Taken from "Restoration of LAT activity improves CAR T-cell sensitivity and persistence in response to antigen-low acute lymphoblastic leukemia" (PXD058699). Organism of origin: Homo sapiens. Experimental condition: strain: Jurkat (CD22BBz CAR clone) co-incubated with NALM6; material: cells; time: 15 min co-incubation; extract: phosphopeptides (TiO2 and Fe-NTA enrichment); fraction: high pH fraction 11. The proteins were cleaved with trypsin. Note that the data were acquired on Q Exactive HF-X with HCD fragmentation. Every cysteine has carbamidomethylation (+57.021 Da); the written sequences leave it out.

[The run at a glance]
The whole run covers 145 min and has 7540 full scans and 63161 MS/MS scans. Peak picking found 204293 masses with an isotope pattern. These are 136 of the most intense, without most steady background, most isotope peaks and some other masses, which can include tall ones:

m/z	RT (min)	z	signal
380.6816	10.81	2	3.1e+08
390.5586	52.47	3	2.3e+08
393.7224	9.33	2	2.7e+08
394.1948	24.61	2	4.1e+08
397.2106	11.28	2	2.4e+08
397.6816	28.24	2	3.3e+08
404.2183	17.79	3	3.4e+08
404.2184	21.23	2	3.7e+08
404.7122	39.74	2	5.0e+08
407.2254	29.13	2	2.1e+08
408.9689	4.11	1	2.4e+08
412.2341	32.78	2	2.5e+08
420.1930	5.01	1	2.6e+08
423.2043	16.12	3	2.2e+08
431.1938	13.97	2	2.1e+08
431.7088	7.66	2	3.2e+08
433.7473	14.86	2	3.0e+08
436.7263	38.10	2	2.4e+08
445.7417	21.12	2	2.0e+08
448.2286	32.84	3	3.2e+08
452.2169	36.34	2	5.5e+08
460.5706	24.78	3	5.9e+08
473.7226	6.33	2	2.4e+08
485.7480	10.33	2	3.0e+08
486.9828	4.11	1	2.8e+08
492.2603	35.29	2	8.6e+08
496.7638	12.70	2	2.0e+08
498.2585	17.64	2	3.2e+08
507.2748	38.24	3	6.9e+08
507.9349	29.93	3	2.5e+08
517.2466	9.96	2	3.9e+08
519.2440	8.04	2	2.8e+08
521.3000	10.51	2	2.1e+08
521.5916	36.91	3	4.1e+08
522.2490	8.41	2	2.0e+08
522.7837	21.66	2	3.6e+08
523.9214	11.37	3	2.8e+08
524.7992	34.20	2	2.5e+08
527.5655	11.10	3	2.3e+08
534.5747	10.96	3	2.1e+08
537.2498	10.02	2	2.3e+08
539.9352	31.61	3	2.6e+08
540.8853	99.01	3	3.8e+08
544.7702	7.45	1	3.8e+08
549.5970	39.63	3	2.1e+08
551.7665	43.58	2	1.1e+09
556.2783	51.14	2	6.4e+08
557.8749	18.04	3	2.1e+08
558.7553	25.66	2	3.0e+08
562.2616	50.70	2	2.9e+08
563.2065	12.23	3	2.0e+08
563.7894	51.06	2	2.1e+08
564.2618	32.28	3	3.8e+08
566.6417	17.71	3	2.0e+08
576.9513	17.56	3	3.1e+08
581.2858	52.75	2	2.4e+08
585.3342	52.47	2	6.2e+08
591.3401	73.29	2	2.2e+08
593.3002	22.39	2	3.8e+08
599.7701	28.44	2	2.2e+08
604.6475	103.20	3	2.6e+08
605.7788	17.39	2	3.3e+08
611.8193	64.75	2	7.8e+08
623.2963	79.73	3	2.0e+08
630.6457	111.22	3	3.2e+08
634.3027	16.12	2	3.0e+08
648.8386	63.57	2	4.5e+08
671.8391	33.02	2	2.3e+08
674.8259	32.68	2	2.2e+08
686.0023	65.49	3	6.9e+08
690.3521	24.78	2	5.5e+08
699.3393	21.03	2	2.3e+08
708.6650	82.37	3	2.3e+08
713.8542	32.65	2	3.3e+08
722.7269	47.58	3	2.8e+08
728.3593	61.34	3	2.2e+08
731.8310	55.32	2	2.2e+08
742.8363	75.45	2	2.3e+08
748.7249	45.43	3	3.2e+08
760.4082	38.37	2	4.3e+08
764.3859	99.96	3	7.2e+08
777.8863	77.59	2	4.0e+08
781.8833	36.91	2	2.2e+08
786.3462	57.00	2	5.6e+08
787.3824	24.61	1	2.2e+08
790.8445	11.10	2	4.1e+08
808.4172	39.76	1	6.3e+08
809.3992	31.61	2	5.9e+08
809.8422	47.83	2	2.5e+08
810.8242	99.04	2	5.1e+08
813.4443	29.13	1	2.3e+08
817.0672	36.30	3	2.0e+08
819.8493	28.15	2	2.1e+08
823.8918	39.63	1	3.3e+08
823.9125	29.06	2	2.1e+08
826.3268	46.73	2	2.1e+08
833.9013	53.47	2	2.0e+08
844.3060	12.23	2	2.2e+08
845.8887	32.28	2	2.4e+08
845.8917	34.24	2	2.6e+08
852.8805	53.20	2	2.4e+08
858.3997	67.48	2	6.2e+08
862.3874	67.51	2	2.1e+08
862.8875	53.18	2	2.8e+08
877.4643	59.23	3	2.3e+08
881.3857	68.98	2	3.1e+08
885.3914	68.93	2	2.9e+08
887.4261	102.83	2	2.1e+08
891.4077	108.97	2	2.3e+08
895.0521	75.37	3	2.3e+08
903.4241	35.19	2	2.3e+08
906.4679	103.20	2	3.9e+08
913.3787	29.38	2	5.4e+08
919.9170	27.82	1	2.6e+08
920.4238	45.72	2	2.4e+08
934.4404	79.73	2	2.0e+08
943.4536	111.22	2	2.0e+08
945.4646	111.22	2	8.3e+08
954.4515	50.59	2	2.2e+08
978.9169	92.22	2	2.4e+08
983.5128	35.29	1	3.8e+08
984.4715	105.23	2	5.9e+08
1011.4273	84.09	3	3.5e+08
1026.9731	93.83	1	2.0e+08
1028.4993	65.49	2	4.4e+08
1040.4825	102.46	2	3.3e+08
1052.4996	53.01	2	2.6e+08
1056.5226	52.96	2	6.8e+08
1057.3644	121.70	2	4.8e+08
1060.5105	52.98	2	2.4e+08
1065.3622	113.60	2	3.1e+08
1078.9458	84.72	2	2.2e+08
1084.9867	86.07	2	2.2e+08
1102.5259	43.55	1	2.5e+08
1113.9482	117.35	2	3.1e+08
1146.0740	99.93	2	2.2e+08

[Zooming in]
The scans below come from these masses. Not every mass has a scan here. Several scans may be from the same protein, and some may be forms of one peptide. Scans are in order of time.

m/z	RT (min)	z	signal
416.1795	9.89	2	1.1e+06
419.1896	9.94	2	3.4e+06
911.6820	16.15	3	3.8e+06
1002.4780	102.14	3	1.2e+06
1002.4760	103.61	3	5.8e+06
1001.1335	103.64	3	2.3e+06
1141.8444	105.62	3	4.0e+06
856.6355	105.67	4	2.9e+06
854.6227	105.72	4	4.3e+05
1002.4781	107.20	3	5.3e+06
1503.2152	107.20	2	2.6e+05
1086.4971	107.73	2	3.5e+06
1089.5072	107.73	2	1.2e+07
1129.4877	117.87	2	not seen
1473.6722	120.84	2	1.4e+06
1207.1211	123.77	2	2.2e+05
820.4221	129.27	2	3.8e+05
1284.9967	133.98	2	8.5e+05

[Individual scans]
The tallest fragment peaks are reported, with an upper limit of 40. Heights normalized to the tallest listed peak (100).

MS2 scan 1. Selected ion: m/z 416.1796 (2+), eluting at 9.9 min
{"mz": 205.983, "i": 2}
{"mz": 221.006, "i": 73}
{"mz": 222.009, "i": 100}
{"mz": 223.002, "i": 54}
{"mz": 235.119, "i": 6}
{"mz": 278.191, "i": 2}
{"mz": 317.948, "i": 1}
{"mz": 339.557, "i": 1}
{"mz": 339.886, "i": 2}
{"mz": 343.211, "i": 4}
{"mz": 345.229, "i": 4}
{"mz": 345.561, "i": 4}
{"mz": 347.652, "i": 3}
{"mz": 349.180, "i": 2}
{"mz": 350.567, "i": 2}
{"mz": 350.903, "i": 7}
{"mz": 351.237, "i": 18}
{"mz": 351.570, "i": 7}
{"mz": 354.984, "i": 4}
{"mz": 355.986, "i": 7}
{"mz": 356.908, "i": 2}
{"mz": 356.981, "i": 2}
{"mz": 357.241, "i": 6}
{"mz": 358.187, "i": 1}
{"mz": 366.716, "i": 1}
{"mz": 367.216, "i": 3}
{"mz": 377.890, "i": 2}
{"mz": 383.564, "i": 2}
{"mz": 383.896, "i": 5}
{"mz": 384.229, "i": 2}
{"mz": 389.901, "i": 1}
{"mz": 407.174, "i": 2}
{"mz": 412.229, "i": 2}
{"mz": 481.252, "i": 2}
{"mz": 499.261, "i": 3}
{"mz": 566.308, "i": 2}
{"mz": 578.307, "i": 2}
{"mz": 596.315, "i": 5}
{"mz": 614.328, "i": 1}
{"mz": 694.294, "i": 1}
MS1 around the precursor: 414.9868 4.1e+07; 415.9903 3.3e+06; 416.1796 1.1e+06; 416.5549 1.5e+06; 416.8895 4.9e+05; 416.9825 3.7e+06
Interpreted peaks:
235.12  b2
343.21  y3
347.65  y6++
407.17  prec-H2O++
412.23  y4-H3PO4
499.26  y5-H3PO4
596.32  y6-H3PO4
694.29  y6
Sequence: HPSS[Phospho]PAR
Assignment confidence: tentative
Not ruled out: HPS[Phospho]SPAR [tentative]
The doubt is over which residue is modified.

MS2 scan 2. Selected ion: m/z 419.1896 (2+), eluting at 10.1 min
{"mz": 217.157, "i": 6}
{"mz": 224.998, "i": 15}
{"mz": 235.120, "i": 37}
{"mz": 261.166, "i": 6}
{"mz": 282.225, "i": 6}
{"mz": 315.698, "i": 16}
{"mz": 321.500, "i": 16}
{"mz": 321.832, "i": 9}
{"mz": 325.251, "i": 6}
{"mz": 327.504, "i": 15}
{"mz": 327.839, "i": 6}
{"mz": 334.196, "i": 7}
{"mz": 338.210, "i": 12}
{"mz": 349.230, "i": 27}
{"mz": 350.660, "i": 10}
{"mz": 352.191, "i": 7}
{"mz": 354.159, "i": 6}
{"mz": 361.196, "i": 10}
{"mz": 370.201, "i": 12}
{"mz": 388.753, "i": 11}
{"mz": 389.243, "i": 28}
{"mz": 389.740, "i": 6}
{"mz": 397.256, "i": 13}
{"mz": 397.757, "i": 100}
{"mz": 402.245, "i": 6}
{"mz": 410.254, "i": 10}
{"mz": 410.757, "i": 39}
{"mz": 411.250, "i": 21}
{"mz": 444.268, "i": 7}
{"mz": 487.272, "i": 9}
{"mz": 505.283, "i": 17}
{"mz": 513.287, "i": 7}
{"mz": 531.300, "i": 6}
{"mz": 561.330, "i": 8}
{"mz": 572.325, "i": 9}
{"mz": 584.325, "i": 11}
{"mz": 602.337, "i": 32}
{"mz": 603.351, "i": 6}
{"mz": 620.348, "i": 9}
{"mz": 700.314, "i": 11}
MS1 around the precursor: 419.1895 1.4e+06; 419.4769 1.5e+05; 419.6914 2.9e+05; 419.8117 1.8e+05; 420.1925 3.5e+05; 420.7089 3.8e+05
Interpreted peaks:
235.12  b2
349.23  y3
350.66  y6++
370.20  prec-H3PO4++
505.28  y5-H3PO4
602.34  y6-H3PO4
700.31  y6
Sequence: HPSS[Phospho]PAR[Label:13C(6)]
Assignment confidence: fair
Not ruled out: HPS[Phospho]SPAR[Label:13C(6)] [speculative]
The doubt is over which residue is modified.

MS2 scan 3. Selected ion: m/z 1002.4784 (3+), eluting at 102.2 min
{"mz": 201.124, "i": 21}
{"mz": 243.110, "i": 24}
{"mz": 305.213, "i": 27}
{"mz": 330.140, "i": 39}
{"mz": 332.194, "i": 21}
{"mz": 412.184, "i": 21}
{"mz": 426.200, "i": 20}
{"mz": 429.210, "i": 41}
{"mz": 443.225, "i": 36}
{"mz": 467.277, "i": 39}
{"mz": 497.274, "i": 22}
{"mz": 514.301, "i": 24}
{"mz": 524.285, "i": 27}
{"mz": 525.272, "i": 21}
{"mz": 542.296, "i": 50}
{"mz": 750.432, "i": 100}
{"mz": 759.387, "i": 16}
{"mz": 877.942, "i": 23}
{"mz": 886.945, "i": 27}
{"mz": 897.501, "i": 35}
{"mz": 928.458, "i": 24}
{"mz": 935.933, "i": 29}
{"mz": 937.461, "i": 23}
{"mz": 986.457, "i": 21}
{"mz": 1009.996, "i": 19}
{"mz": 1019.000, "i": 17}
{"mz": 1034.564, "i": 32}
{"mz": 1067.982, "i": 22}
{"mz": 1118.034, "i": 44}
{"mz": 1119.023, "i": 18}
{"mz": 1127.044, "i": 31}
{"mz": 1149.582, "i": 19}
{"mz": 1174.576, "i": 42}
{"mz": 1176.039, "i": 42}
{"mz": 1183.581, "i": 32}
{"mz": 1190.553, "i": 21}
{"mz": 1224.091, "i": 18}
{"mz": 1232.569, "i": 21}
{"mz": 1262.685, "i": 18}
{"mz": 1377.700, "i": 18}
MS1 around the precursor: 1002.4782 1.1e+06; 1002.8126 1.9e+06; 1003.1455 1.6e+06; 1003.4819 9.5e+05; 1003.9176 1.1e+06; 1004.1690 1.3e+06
Interpreted peaks:
201.12  b2
243.11  GGQ internal
330.14  SGGQ internal
426.20  b5-NH3
443.23  b5
467.28  y4
514.30  a6
524.29  b6-H2O
525.27  b6-NH3
542.30  b6
750.43  y7
759.39  y14-H3PO4++
886.95  y17-H3PO4++
897.50  y8
935.93  y17++
937.46  y18-H3PO4++
986.46  y18++
1019.00  y19-H3PO4++
1034.56  y9
1067.98  y19++
1127.04  y21-H3PO4++
1149.58  y10
1174.58  b12-H2O
1183.58  y22-H3PO4++
1232.57  y22++
1377.70  y12
Sequence: LSGGQVLSEYTGPTS[Phospho]ADLDHFPSVSQTK[Label:2H(4)]
Assignment confidence: good
Not ruled out: LSGGQVLSEYTGPT[Phospho]SADLDHFPSVSQTK[Label:2H(4)] [speculative]
The doubt is over which residue is modified.

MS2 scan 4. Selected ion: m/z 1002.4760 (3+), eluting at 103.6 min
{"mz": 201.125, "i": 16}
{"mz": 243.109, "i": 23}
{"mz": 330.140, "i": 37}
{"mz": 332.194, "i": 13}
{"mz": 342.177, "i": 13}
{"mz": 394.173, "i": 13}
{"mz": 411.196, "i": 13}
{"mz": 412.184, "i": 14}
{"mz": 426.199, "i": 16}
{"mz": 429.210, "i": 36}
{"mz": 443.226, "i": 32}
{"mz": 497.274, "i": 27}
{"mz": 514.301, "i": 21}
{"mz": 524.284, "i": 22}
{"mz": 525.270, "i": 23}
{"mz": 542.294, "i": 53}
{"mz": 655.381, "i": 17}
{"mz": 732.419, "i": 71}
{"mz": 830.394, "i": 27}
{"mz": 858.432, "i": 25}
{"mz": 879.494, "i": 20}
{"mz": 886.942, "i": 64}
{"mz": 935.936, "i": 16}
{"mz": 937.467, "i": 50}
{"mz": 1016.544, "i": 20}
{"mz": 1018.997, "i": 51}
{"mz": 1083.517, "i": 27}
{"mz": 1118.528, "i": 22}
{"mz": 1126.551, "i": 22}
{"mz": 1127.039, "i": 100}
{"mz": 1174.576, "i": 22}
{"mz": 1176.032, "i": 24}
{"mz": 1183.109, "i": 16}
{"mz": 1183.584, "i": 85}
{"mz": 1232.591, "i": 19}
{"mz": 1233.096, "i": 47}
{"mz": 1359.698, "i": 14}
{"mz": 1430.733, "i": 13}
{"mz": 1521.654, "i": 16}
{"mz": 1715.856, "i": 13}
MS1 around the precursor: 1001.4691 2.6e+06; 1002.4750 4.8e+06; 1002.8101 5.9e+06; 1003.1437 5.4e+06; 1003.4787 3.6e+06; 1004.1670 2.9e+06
The same precursor as scan 3. A modification may sit on another residue here, which would move the fragments between the two sites. Shared peaks include scan 3's b2, b5, b6 and y17++.
Interpreted peaks:
201.13  b2
243.11  GGQ internal
330.14  SGGQ internal
342.18  GGQV internal
426.20  b5-NH3
443.23  b5
514.30  a6
524.28  b6-H2O
525.27  b6-NH3
542.29  b6
655.38  b7
732.42  y7-H3PO4
830.39  y7
858.43  y16-H3PO4++
879.49  y8-H3PO4
886.94  y17-H3PO4++
935.94  y17++
937.47  y18-H3PO4++
1016.54  y9-H3PO4
1019.00  y19-H3PO4++
1083.52  y20-H3PO4++
1118.53  b11-NH3
1127.04  y21-H3PO4++
1174.58  b12-H2O
1176.03  y21++
1183.58  y22-H3PO4++
1359.70  y12-H3PO4
1430.73  y13-H3PO4
1715.86  y16-H3PO4
Sequence: LSGGQVLSEYTGPTSADLDHFPSVS[Phospho]QTK[Label:2H(4)]
Assignment confidence: tentative
Not ruled out: LSGGQVLSEYTGPTSADLDHFPS[Phospho]VSQTK[Label:2H(4)] [speculative]; LSGGQVLSEYTGPTSADLDHFPSVSQT[Phospho]K[Label:2H(4)] [speculative]
The doubt is over which residue is modified.

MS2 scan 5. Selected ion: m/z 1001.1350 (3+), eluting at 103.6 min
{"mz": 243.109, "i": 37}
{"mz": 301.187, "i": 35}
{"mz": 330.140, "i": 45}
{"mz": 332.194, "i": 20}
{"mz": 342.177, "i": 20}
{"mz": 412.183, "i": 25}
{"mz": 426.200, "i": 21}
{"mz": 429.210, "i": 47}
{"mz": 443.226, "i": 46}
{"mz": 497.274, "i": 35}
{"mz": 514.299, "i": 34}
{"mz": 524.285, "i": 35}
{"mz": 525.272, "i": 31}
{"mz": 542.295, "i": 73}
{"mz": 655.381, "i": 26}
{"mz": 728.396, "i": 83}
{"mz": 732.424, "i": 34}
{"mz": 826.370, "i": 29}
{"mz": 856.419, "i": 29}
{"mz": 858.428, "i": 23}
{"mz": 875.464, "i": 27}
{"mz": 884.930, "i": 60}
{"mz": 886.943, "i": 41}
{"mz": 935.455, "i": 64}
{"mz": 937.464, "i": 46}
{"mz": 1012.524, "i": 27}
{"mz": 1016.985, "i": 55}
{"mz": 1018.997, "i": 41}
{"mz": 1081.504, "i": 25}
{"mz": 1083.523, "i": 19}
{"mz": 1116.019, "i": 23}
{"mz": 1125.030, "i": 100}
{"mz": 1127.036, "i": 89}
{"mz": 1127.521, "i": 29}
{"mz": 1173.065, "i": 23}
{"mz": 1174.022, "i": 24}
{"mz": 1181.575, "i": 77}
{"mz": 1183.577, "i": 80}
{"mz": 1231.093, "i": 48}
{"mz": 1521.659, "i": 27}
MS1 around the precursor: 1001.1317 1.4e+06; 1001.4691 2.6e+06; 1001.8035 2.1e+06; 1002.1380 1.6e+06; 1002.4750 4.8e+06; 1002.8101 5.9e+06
Interpreted peaks:
243.11  GGQ internal
330.14  SGGQ internal
342.18  GGQV internal
426.20  b5-NH3
443.23  b5
514.30  a6
524.29  b6-H2O
525.27  b6-NH3
542.30  b6
655.38  b7
728.40  y7-H3PO4
826.37  y7
856.42  y16-H3PO4++
875.46  y8-H3PO4
884.93  y17-H3PO4++
935.46  y18-H3PO4++
1012.52  y9-H3PO4
1016.99  y19-H3PO4++
1081.50  y20-H3PO4++
1125.03  y21-H3PO4++
1174.02  y21++
1181.58  y22-H3PO4++
1231.09  y23-H3PO4++
Sequence: LSGGQVLSEYTGPTSADLDHFPSVS[Phospho]QTK
Assignment confidence: tentative
Not ruled out: LSGGQVLSEYTGPTSADLDHFPS[Phospho]VSQTK [speculative]; LSGGQVLSEYTGPTSADLDHFPSVSQT[Phospho]K [speculative]
The doubt is over which residue is modified.

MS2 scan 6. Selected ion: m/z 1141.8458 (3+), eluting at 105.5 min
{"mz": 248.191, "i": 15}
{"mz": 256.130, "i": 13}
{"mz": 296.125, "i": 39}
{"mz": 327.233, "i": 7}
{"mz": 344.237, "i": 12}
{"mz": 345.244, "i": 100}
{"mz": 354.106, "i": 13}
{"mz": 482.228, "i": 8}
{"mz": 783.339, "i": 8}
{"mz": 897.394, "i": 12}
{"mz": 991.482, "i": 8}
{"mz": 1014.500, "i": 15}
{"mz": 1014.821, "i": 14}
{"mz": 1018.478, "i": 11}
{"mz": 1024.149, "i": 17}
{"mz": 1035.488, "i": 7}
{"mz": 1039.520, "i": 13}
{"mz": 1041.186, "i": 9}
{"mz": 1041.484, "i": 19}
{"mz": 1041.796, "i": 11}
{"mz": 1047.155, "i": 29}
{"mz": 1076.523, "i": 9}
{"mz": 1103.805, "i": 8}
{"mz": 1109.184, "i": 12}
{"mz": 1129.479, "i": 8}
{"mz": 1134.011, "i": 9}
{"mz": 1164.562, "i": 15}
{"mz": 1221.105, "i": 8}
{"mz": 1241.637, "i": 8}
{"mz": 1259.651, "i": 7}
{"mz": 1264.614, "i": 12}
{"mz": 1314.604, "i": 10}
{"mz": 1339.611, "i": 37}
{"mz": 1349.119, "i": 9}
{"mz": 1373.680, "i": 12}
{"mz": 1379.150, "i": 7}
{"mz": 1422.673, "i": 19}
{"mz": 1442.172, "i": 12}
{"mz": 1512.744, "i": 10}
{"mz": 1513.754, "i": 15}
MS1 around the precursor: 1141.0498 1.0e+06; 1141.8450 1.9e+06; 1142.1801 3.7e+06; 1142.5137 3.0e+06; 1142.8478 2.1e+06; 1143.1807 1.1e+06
Interpreted peaks:
248.19  y2
256.13  b3-H3PO4
327.23  y3-H2O
345.24  y3
354.11  b3
482.23  b5-H3PO4
783.34  y6
1024.15  y26+++
1109.18  prec-H3PO4+++
1129.48  y9
1164.56  y19++
1221.11  y20++
1241.64  y11-H3PO4
1264.61  y21++
1339.61  y11
1373.68  y24-H3PO4++
1379.15  y23++
1422.67  y24++
Sequence: SVS[Phospho]PESNDSISEELNHFK[Label:2H(4)]PIVCSPCT[Phospho]PPK[Label:2H(4)]
Assignment confidence: tentative
Not ruled out: S[Phospho]VSPESNDSISEELNHFK[Label:2H(4)]PIVCSPCT[Phospho]PPK[Label:2H(4)] [speculative]; SVS[Phospho]PESNDSISEELNHFK[Label:2H(4)]PIVCS[Phospho]PCTPPK[Label:2H(4)] [speculative]
The doubt is over which residue is modified.

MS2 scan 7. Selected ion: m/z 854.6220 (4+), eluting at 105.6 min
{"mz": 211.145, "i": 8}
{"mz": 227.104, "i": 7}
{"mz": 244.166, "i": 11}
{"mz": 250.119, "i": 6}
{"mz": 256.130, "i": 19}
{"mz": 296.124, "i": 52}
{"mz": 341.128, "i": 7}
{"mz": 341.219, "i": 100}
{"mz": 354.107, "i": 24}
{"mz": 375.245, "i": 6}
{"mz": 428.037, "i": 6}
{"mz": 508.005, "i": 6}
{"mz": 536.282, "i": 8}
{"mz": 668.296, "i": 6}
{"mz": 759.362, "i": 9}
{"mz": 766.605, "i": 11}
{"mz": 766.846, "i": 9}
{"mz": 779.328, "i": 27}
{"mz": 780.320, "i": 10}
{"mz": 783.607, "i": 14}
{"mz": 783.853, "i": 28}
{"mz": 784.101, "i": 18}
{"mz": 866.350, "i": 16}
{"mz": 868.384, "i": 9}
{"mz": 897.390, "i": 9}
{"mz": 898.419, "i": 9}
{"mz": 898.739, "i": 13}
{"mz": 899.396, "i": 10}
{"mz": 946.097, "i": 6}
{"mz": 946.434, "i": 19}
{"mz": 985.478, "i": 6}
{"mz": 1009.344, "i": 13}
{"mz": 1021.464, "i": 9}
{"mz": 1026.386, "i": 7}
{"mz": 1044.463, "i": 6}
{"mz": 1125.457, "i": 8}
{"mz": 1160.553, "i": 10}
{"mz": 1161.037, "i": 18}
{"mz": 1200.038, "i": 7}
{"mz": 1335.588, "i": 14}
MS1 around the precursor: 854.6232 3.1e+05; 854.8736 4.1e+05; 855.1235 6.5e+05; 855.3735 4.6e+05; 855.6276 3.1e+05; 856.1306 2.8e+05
Interpreted peaks:
211.15  PI internal
227.10  PE internal
244.17  y2
256.13  b3-H3PO4
341.22  y3
354.11  b3
668.30  y11++
866.35  y7
946.10  y24+++
946.43  y24+++ 13C
1021.46  y26+++
1026.39  y8
1125.46  y9
1335.59  y11
Sequence: SVS[Phospho]PESNDSISEELNHFKPIVCSPCT[Phospho]PPK
Assignment confidence: tentative
Not ruled out: S[Phospho]VSPESNDSISEELNHFKPIVCSPCT[Phospho]PPK [speculative]; SVS[Phospho]PESNDSISEELNHFKPIVCS[Phospho]PCTPPK [speculative]; S[Phospho]VSPESNDSISEELNHFKPIVCS[Phospho]PCTPPK [speculative]
The doubt is over which residue is modified.

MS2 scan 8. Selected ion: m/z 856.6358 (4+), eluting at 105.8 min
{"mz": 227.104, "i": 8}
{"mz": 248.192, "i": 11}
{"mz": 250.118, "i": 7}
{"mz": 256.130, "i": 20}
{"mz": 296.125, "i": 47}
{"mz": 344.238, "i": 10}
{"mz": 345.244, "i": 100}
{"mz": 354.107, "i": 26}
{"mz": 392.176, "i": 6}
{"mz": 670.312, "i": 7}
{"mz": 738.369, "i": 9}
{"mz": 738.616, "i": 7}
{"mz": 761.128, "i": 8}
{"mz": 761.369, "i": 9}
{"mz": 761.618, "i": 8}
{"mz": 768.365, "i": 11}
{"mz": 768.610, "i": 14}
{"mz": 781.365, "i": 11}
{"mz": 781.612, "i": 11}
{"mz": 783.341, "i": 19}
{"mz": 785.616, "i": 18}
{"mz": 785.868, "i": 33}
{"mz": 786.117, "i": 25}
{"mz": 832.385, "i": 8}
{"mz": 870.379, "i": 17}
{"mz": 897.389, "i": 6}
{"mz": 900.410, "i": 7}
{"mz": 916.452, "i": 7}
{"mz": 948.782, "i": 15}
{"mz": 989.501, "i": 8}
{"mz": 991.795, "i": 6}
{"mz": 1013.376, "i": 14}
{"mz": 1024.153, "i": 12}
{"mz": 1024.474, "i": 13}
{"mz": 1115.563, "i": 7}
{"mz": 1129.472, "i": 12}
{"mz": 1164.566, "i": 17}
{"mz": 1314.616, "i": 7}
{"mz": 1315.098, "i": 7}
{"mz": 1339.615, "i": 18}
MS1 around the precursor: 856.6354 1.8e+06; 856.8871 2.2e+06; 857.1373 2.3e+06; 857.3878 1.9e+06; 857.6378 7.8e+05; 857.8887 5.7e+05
Interpreted peaks:
227.10  PE internal
248.19  y2
256.13  b3-H3PO4
345.24  y3
354.11  b3
392.18  y6++
670.31  y11++
768.37  y26++++
768.61  y26++++ 13C
783.34  y6
870.38  y7
948.78  y24+++
991.80  y25+++
1013.38  y8-NH3
1024.15  y26+++
1115.56  y19-H3PO4++
1129.47  y9
1164.57  y19++
1339.62  y11
Sequence: SVS[Phospho]PESNDSISEELNHFK[Label:2H(4)]PIVCSPCT[Phospho]PPK[Label:2H(4)]
Assignment confidence: tentative
Not ruled out: S[Phospho]VSPESNDSISEELNHFK[Label:2H(4)]PIVCSPCT[Phospho]PPK[Label:2H(4)] [speculative]
The doubt is over which residue is modified.

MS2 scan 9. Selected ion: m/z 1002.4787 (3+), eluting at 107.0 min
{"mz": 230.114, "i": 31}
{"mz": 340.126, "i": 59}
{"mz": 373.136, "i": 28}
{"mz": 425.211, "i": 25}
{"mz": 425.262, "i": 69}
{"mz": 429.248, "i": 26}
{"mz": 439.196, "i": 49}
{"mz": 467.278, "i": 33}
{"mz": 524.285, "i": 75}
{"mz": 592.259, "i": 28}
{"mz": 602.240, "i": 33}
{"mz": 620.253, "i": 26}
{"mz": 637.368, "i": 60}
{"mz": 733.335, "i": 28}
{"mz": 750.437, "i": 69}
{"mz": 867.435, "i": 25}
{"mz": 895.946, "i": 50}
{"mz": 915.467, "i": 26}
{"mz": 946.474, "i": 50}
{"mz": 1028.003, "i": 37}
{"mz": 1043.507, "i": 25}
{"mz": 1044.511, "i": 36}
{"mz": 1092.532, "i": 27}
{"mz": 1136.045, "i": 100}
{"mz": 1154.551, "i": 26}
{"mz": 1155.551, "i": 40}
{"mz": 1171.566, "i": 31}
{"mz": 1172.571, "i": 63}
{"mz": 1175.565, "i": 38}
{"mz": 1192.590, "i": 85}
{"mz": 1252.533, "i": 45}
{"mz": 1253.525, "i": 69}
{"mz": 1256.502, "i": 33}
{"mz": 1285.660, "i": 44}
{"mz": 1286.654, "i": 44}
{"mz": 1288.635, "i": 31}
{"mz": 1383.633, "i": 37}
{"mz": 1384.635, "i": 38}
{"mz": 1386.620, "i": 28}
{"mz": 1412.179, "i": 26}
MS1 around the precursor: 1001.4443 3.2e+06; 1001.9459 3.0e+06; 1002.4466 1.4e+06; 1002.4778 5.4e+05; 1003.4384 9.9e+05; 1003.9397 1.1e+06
Interpreted peaks:
425.21  b5-H3PO4
467.28  y4
524.29  b6-H3PO4
637.37  b7-H3PO4
750.44  y7
867.44  y16++
895.95  y17++
946.47  y18++
1028.00  y19++
1092.53  y20++
1136.05  y21++
1171.57  b23-H3PO4++
1192.59  y22++
Sequence: LS[Phospho]GGQVLSEYTGPTSADLDHFPSVSQTK[Label:2H(4)]
Assignment confidence: good

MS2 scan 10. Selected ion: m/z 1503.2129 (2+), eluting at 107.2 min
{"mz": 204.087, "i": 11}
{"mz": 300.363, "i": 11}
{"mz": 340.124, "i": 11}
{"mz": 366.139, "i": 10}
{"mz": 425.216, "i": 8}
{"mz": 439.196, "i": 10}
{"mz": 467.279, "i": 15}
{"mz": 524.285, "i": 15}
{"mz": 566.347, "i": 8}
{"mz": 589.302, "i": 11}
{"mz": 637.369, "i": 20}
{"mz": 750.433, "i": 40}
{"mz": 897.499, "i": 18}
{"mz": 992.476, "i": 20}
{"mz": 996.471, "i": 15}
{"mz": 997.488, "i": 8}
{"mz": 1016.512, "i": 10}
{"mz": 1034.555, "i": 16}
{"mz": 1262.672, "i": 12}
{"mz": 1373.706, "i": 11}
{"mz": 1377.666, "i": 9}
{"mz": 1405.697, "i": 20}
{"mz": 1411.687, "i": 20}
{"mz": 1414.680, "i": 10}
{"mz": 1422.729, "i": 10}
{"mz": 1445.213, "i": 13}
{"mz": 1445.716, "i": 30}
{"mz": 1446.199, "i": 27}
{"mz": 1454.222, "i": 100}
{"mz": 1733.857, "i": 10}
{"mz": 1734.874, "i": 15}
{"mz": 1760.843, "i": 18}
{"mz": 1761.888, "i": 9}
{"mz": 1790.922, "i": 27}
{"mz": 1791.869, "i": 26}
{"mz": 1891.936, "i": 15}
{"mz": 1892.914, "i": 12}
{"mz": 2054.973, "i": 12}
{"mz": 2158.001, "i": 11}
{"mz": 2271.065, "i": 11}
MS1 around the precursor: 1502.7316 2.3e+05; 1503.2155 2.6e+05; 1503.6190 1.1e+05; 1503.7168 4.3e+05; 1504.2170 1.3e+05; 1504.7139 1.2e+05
The same neutral mass as scan 3, in a different charge state, but 5 min later. A modification may sit on another residue here, which would move the fragments between the two sites. The peaks in common include that scan's y4, y7, y8 and y9.
Interpreted peaks:
425.22  b5-H3PO4
467.28  y4
524.29  b6-H3PO4
566.35  y5
637.37  b7-H3PO4
750.43  y7
897.50  y8
1016.51  b10-H3PO4
1034.56  y9
1262.67  y11
1454.22  prec-H3PO4++
1733.86  y16
1734.87  y16 13C
1790.92  y17
1891.94  y18
2054.97  y19
2158.00  b21-H3PO4
2271.07  y21
Sequence: LS[Phospho]GGQVLSEYTGPTSADLDHFPSVSQTK[Label:2H(4)]
Assignment confidence: good

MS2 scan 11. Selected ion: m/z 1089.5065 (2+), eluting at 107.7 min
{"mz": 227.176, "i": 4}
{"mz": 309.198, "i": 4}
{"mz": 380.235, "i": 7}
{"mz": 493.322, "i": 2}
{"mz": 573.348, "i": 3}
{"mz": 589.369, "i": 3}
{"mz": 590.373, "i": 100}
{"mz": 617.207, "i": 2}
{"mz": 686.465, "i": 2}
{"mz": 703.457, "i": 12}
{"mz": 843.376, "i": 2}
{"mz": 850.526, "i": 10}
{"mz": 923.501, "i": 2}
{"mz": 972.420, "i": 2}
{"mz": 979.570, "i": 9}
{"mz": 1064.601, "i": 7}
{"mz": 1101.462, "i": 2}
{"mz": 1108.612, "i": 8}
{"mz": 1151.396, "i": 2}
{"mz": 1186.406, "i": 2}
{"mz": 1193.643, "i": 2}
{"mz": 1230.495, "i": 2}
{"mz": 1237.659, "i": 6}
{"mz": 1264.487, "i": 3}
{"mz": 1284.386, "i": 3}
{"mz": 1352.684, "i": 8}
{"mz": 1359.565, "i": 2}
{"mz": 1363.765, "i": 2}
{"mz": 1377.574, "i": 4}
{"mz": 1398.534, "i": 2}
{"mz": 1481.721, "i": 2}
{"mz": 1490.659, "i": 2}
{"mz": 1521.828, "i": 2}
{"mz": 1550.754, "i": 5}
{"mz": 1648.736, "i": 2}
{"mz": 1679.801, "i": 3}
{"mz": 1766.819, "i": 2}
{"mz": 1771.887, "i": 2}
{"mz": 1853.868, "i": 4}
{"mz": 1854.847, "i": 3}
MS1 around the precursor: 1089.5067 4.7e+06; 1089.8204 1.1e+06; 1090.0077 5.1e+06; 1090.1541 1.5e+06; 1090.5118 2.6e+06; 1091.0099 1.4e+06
Interpreted peaks:
227.18  b2
309.20  y2
380.24  y3
493.32  y4
573.35  y5-NH3
590.37  y5
703.46  y6
843.38  b8-H3PO4
850.53  y7
972.42  b9-H3PO4
979.57  y8
1101.46  b10-H3PO4
1108.61  y9
1230.50  b11-H3PO4
1237.66  y10
1352.68  y11
1377.57  b12-H3PO4
1481.72  y12
1490.66  b13-H3PO4
1550.75  y13-H3PO4
1648.74  y13
1679.80  y14-H3PO4
1766.82  y15-H3PO4
1853.87  y16-H3PO4
Sequence: LLSSES[Phospho]EDEEEFIPLAQR[Label:13C(6)]
Assignment confidence: good

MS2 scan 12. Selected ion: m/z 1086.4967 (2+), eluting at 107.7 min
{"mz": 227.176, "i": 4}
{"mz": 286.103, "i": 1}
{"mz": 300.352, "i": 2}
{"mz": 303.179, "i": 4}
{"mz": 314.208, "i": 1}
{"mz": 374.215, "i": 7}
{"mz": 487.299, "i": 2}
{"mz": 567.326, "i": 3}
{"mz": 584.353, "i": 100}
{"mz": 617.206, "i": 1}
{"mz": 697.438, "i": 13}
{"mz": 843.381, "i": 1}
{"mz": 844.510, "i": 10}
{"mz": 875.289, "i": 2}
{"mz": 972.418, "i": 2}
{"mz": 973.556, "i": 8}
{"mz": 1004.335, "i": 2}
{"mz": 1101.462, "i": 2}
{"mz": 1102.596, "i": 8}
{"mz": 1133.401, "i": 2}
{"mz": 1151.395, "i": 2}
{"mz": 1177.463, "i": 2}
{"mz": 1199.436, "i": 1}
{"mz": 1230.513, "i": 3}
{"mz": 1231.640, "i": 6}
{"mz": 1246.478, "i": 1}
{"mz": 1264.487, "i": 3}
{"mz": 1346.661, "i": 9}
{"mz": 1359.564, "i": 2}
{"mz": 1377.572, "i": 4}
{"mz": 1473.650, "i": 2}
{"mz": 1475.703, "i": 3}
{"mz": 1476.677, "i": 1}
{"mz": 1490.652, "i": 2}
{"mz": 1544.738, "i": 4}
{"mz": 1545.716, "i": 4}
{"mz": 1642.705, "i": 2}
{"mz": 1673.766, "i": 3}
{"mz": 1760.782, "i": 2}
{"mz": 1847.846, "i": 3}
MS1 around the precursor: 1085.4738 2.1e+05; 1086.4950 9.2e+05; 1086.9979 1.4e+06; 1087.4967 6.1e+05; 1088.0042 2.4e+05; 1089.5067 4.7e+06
Compared with scan 11, this peptide measures about 6.02 Da lighter. Recurring here: scan 11's b2. Shifted by that mass: scan 11's y2 to 303.18, y3 to 374.22, y4 to 487.30, y5 to 584.35, y6 to 697.44.
Interpreted peaks:
227.18  b2
303.18  y2
314.21  b3
374.22  y3
487.30  y4
567.33  y5-NH3
584.35  y5
697.44  y6
843.38  b8-H3PO4
844.51  y7
972.42  b9-H3PO4
973.56  y8
1101.46  b10-H3PO4
1102.60  y9
1199.44  b10
1230.51  b11-H3PO4
1231.64  y10
1346.66  y11
1377.57  b12-H3PO4
1475.70  y12
1490.65  b13-H3PO4
1544.74  y13-H3PO4
1642.71  y13
1673.77  y14-H3PO4
1847.85  y16-H3PO4
Sequence: LLSSES[Phospho]EDEEEFIPLAQR
Assignment confidence: good

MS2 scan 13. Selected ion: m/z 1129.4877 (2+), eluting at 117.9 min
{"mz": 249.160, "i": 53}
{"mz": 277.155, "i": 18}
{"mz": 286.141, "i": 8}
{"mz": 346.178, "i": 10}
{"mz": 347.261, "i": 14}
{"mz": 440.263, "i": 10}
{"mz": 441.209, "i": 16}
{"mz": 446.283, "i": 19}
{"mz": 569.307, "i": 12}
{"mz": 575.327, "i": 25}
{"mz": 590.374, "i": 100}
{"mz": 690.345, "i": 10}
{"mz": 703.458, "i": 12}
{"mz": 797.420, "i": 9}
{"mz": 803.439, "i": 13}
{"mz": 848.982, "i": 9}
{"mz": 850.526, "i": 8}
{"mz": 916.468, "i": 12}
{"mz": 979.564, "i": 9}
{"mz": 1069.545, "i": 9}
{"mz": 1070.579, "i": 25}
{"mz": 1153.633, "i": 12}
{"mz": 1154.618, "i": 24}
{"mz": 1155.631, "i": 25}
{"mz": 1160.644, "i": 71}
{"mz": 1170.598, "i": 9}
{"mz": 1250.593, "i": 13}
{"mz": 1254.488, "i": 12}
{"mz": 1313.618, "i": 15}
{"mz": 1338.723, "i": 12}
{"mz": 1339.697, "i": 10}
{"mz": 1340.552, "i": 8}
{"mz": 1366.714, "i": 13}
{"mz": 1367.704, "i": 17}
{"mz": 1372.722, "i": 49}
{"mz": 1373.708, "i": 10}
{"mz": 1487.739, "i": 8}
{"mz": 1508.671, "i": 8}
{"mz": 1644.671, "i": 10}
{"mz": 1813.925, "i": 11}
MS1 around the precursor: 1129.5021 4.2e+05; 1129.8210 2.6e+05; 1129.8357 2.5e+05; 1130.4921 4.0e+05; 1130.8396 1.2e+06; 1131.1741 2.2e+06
Interpreted peaks:
590.37  y5
703.46  y6
850.53  y7
979.56  y8
Sequence: LLSS[Phospho]ES[Phospho]EDEEEFIPLAQR[Label:13C(6)]
Assignment confidence: speculative
Not ruled out: LLS[Phospho]SES[Phospho]EDEEEFIPLAQR[Label:13C(6)] [speculative]; LLS[Phospho]S[Phospho]ESEDEEEFIPLAQR[Label:13C(6)] [speculative]
The doubt is over which residue is modified.

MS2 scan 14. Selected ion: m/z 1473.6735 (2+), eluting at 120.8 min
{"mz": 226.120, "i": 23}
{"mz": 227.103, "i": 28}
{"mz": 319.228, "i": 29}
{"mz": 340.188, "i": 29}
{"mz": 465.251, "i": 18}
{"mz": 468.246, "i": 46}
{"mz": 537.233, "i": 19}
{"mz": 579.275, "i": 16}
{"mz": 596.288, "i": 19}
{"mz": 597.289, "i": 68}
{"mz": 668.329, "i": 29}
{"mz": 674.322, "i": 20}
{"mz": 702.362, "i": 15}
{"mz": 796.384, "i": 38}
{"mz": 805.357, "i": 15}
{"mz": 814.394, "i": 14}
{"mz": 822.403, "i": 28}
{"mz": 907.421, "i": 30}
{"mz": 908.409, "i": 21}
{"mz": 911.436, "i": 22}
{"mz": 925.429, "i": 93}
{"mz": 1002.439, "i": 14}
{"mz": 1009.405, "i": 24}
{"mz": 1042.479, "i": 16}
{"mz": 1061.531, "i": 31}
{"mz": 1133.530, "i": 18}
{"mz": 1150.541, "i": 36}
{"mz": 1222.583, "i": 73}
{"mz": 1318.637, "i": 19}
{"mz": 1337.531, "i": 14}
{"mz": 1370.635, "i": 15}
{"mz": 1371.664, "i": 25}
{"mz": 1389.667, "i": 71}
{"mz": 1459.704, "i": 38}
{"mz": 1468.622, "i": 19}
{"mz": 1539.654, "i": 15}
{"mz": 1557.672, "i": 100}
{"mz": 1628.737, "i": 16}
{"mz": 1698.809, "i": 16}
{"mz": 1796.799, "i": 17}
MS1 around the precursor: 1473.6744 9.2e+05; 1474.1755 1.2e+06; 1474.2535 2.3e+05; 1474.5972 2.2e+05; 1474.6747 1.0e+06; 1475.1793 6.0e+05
Interpreted peaks:
226.12  QP internal
227.10  PE internal
340.19  PEL internal
468.25  QPEL internal
537.23  b5-H2O
597.29  PELQE internal
668.33  b6
796.38  b7
907.42  b8-H2O
908.41  b8-NH3
925.43  b8
1150.54  b10
1222.58  y13
1318.64  b12
1371.66  b13-H2O
1389.67  b13
1459.70  y16-H3PO4
1539.65  y16-H2O
1557.67  y16
1698.81  y19-H3PO4
1796.80  y19
Sequence: EAQPELQEPQPAAPGT[Phospho]PGGFSEVMGSALA
Assignment confidence: good

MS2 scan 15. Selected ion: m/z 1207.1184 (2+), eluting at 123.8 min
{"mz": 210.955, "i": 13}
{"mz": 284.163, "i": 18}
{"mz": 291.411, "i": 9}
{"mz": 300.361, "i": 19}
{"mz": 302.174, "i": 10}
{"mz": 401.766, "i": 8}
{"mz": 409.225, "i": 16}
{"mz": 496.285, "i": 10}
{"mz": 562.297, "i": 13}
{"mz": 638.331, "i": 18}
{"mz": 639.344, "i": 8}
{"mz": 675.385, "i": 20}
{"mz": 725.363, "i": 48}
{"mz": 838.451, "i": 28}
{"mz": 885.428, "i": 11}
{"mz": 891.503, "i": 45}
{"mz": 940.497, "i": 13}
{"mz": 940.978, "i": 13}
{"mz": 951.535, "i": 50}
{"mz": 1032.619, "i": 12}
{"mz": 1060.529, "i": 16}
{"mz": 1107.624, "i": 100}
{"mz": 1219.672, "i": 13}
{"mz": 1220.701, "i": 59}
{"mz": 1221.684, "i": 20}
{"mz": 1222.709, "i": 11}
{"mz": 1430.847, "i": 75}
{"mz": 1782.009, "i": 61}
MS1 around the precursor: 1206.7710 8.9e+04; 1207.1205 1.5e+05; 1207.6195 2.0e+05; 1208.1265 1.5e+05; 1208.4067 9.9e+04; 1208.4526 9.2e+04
Interpreted peaks:
284.16  b3-H2O
302.17  b3
409.23  y3
638.33  y5
725.36  y6
838.45  y7
885.43  b9-H3PO4
891.50  y17-H3PO4++
940.50  y17++
951.54  y8
1107.62  y10
1220.70  y11
1430.85  y13
1782.01  y17-H3PO4
Sequence: VTTMTPAS[Phospho]NPIIGVLLSTQNNR[Label:13C(6)]
Assignment confidence: good

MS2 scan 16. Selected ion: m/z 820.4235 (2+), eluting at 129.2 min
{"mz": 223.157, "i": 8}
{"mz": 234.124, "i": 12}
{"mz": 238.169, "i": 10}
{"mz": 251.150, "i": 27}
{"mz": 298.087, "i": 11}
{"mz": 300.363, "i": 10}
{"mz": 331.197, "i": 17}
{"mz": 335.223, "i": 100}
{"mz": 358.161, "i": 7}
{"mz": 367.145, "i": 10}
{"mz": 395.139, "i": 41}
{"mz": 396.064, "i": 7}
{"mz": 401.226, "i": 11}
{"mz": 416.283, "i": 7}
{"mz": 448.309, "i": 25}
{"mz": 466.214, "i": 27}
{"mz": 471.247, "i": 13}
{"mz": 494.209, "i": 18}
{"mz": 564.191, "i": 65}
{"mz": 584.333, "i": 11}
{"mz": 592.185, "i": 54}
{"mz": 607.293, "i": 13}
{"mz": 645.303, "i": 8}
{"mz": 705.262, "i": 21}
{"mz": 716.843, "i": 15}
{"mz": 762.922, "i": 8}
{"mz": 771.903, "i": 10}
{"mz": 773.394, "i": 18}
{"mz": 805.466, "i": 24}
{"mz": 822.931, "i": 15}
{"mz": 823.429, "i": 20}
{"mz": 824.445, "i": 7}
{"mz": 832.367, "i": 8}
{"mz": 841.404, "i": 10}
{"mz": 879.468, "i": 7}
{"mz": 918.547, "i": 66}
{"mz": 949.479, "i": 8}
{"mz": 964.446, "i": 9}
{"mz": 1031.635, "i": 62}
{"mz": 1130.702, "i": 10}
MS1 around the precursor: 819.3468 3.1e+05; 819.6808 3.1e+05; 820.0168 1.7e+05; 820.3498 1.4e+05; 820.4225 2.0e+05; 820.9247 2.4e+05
Interpreted peaks:
238.17  y2
335.22  y3
358.16  IDE internal
448.31  y4
471.25  IIDE internal
805.47  y7
918.55  y8
1031.64  y9
1130.70  y10
Sequence: CAT[Phospho]PVIIDEILPSK[Label:2H(4)]
Assignment confidence: firm

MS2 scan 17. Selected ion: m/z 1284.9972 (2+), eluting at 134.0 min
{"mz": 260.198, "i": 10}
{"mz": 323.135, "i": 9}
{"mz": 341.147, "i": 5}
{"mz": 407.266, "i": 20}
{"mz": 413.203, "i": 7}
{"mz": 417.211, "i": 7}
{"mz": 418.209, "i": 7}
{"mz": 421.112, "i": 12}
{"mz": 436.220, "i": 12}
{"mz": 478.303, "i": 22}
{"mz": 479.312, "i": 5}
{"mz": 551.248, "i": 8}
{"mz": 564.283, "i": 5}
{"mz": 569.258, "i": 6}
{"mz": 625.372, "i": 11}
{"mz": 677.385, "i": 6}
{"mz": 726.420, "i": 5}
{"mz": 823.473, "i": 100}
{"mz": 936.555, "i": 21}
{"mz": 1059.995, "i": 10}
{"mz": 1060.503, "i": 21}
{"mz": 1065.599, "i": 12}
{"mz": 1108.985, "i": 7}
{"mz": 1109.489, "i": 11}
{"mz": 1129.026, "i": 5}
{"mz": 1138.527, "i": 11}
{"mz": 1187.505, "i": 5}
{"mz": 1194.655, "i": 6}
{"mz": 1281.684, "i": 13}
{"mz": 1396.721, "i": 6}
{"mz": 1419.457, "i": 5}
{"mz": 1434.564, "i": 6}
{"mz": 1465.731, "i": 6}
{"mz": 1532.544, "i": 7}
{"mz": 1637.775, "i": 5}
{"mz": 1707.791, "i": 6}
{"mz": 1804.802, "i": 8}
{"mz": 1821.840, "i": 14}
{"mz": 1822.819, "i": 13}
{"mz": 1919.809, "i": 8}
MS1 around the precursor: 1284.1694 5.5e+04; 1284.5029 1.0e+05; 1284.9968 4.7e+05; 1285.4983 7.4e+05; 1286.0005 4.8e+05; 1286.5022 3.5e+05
Interpreted peaks:
260.20  y2
341.15  b4-H3PO4
407.27  y3
413.20  PSLD internal
417.21  PTFA internal
421.11  b4-H2O
478.30  y4
564.28  PTFAF internal
569.26  b6-H3PO4
625.37  y5
726.42  y6
823.47  y7
936.56  y8
1065.60  y9
1108.99  y20-H3PO4++
1109.49  y20-H3PO4++ 13C
1281.68  y11
1465.73  y13-H3PO4
1637.78  y15-H3PO4
1919.81  y17-H3PO4
Sequence: SS[Phospho]PSLDS[Phospho]GDS[Phospho]DSEELPTFAFLK
Assignment confidence: good

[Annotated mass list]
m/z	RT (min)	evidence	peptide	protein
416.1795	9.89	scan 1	HPSS[Phospho]PAR (site uncertain)	TPX2
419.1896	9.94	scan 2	HPSS[Phospho]PAR[Label:13C(6)] (site uncertain)	TPX2
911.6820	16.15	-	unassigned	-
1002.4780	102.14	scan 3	LSGGQVLSEYTGPTS[Phospho]ADLDHFPSVSQTK[Label:2H(4)] (site uncertain)	RNF169
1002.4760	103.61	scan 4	LSGGQVLSEYTGPTSADLDHFPSVS[Phospho]QTK[Label:2H(4)] (site uncertain)	RNF169
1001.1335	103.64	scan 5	LSGGQVLSEYTGPTSADLDHFPSVS[Phospho]QTK (site uncertain)	RNF169
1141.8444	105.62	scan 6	SVS[Phospho]PESNDSISEELNHFK[Label:2H(4)]PIVCSPCT[Phospho]PPK[Label:2H(4)] (site uncertain)	RNF169
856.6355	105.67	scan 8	SVS[Phospho]PESNDSISEELNHFK[Label:2H(4)]PIVCSPCT[Phospho]PPK[Label:2H(4)] (site uncertain)	RNF169
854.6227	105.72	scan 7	SVS[Phospho]PESNDSISEELNHFKPIVCSPCT[Phospho]PPK (site uncertain)	RNF169
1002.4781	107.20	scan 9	LS[Phospho]GGQVLSEYTGPTSADLDHFPSVSQTK[Label:2H(4)]	RNF169
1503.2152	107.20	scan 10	LS[Phospho]GGQVLSEYTGPTSADLDHFPSVSQTK[Label:2H(4)]	RNF169
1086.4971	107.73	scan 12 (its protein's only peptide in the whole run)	LLSSES[Phospho]EDEEEFIPLAQR	EME1 (rests on one peptide)
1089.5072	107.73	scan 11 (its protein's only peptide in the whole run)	LLSSES[Phospho]EDEEEFIPLAQR[Label:13C(6)]	EME1 (rests on one peptide)
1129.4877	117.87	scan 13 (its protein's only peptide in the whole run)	LLSS[Phospho]ES[Phospho]EDEEEFIPLAQR[Label:13C(6)] (only a guess)	EME1, if the peptide is right (rests on one peptide)
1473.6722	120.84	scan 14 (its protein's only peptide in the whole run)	EAQPELQEPQPAAPGT[Phospho]PGGFSEVMGSALA	DUS1L (rests on one peptide)
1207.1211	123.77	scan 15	VTTMTPAS[Phospho]NPIIGVLLSTQNNR[Label:13C(6)]	RNF169
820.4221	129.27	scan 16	CAT[Phospho]PVIIDEILPSK[Label:2H(4)]	TPX2
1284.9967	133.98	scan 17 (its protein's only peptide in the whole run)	SS[Phospho]PSLDS[Phospho]GDS[Phospho]DSEELPTFAFLK	EME1 (rests on one peptide)

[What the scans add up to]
- Scans 1, 2 and 16: 2 peptides of Targeting protein for Xklp2 (TPX2, Q9ULW0). These scans cover residues 145-158 and 290-296 of its 747 residues.
- Scans 3, 4, 5, 6, 7, 8, 9, 10 and 15: 3 peptides of E3 ubiquitin-protein ligase RNF169 (RNF169, Q8NCN4). These scans cover residues 315-336, 366-394 and 484-511 of its 708 residues.
- Scans 11, 12 and 17: 2 peptides of Structure-specific endonuclease subunit EME1 (EME1, Q96AY2). These scans cover residues 6-27 and 82-99 of its 570 residues. Scan 13 may belong here too.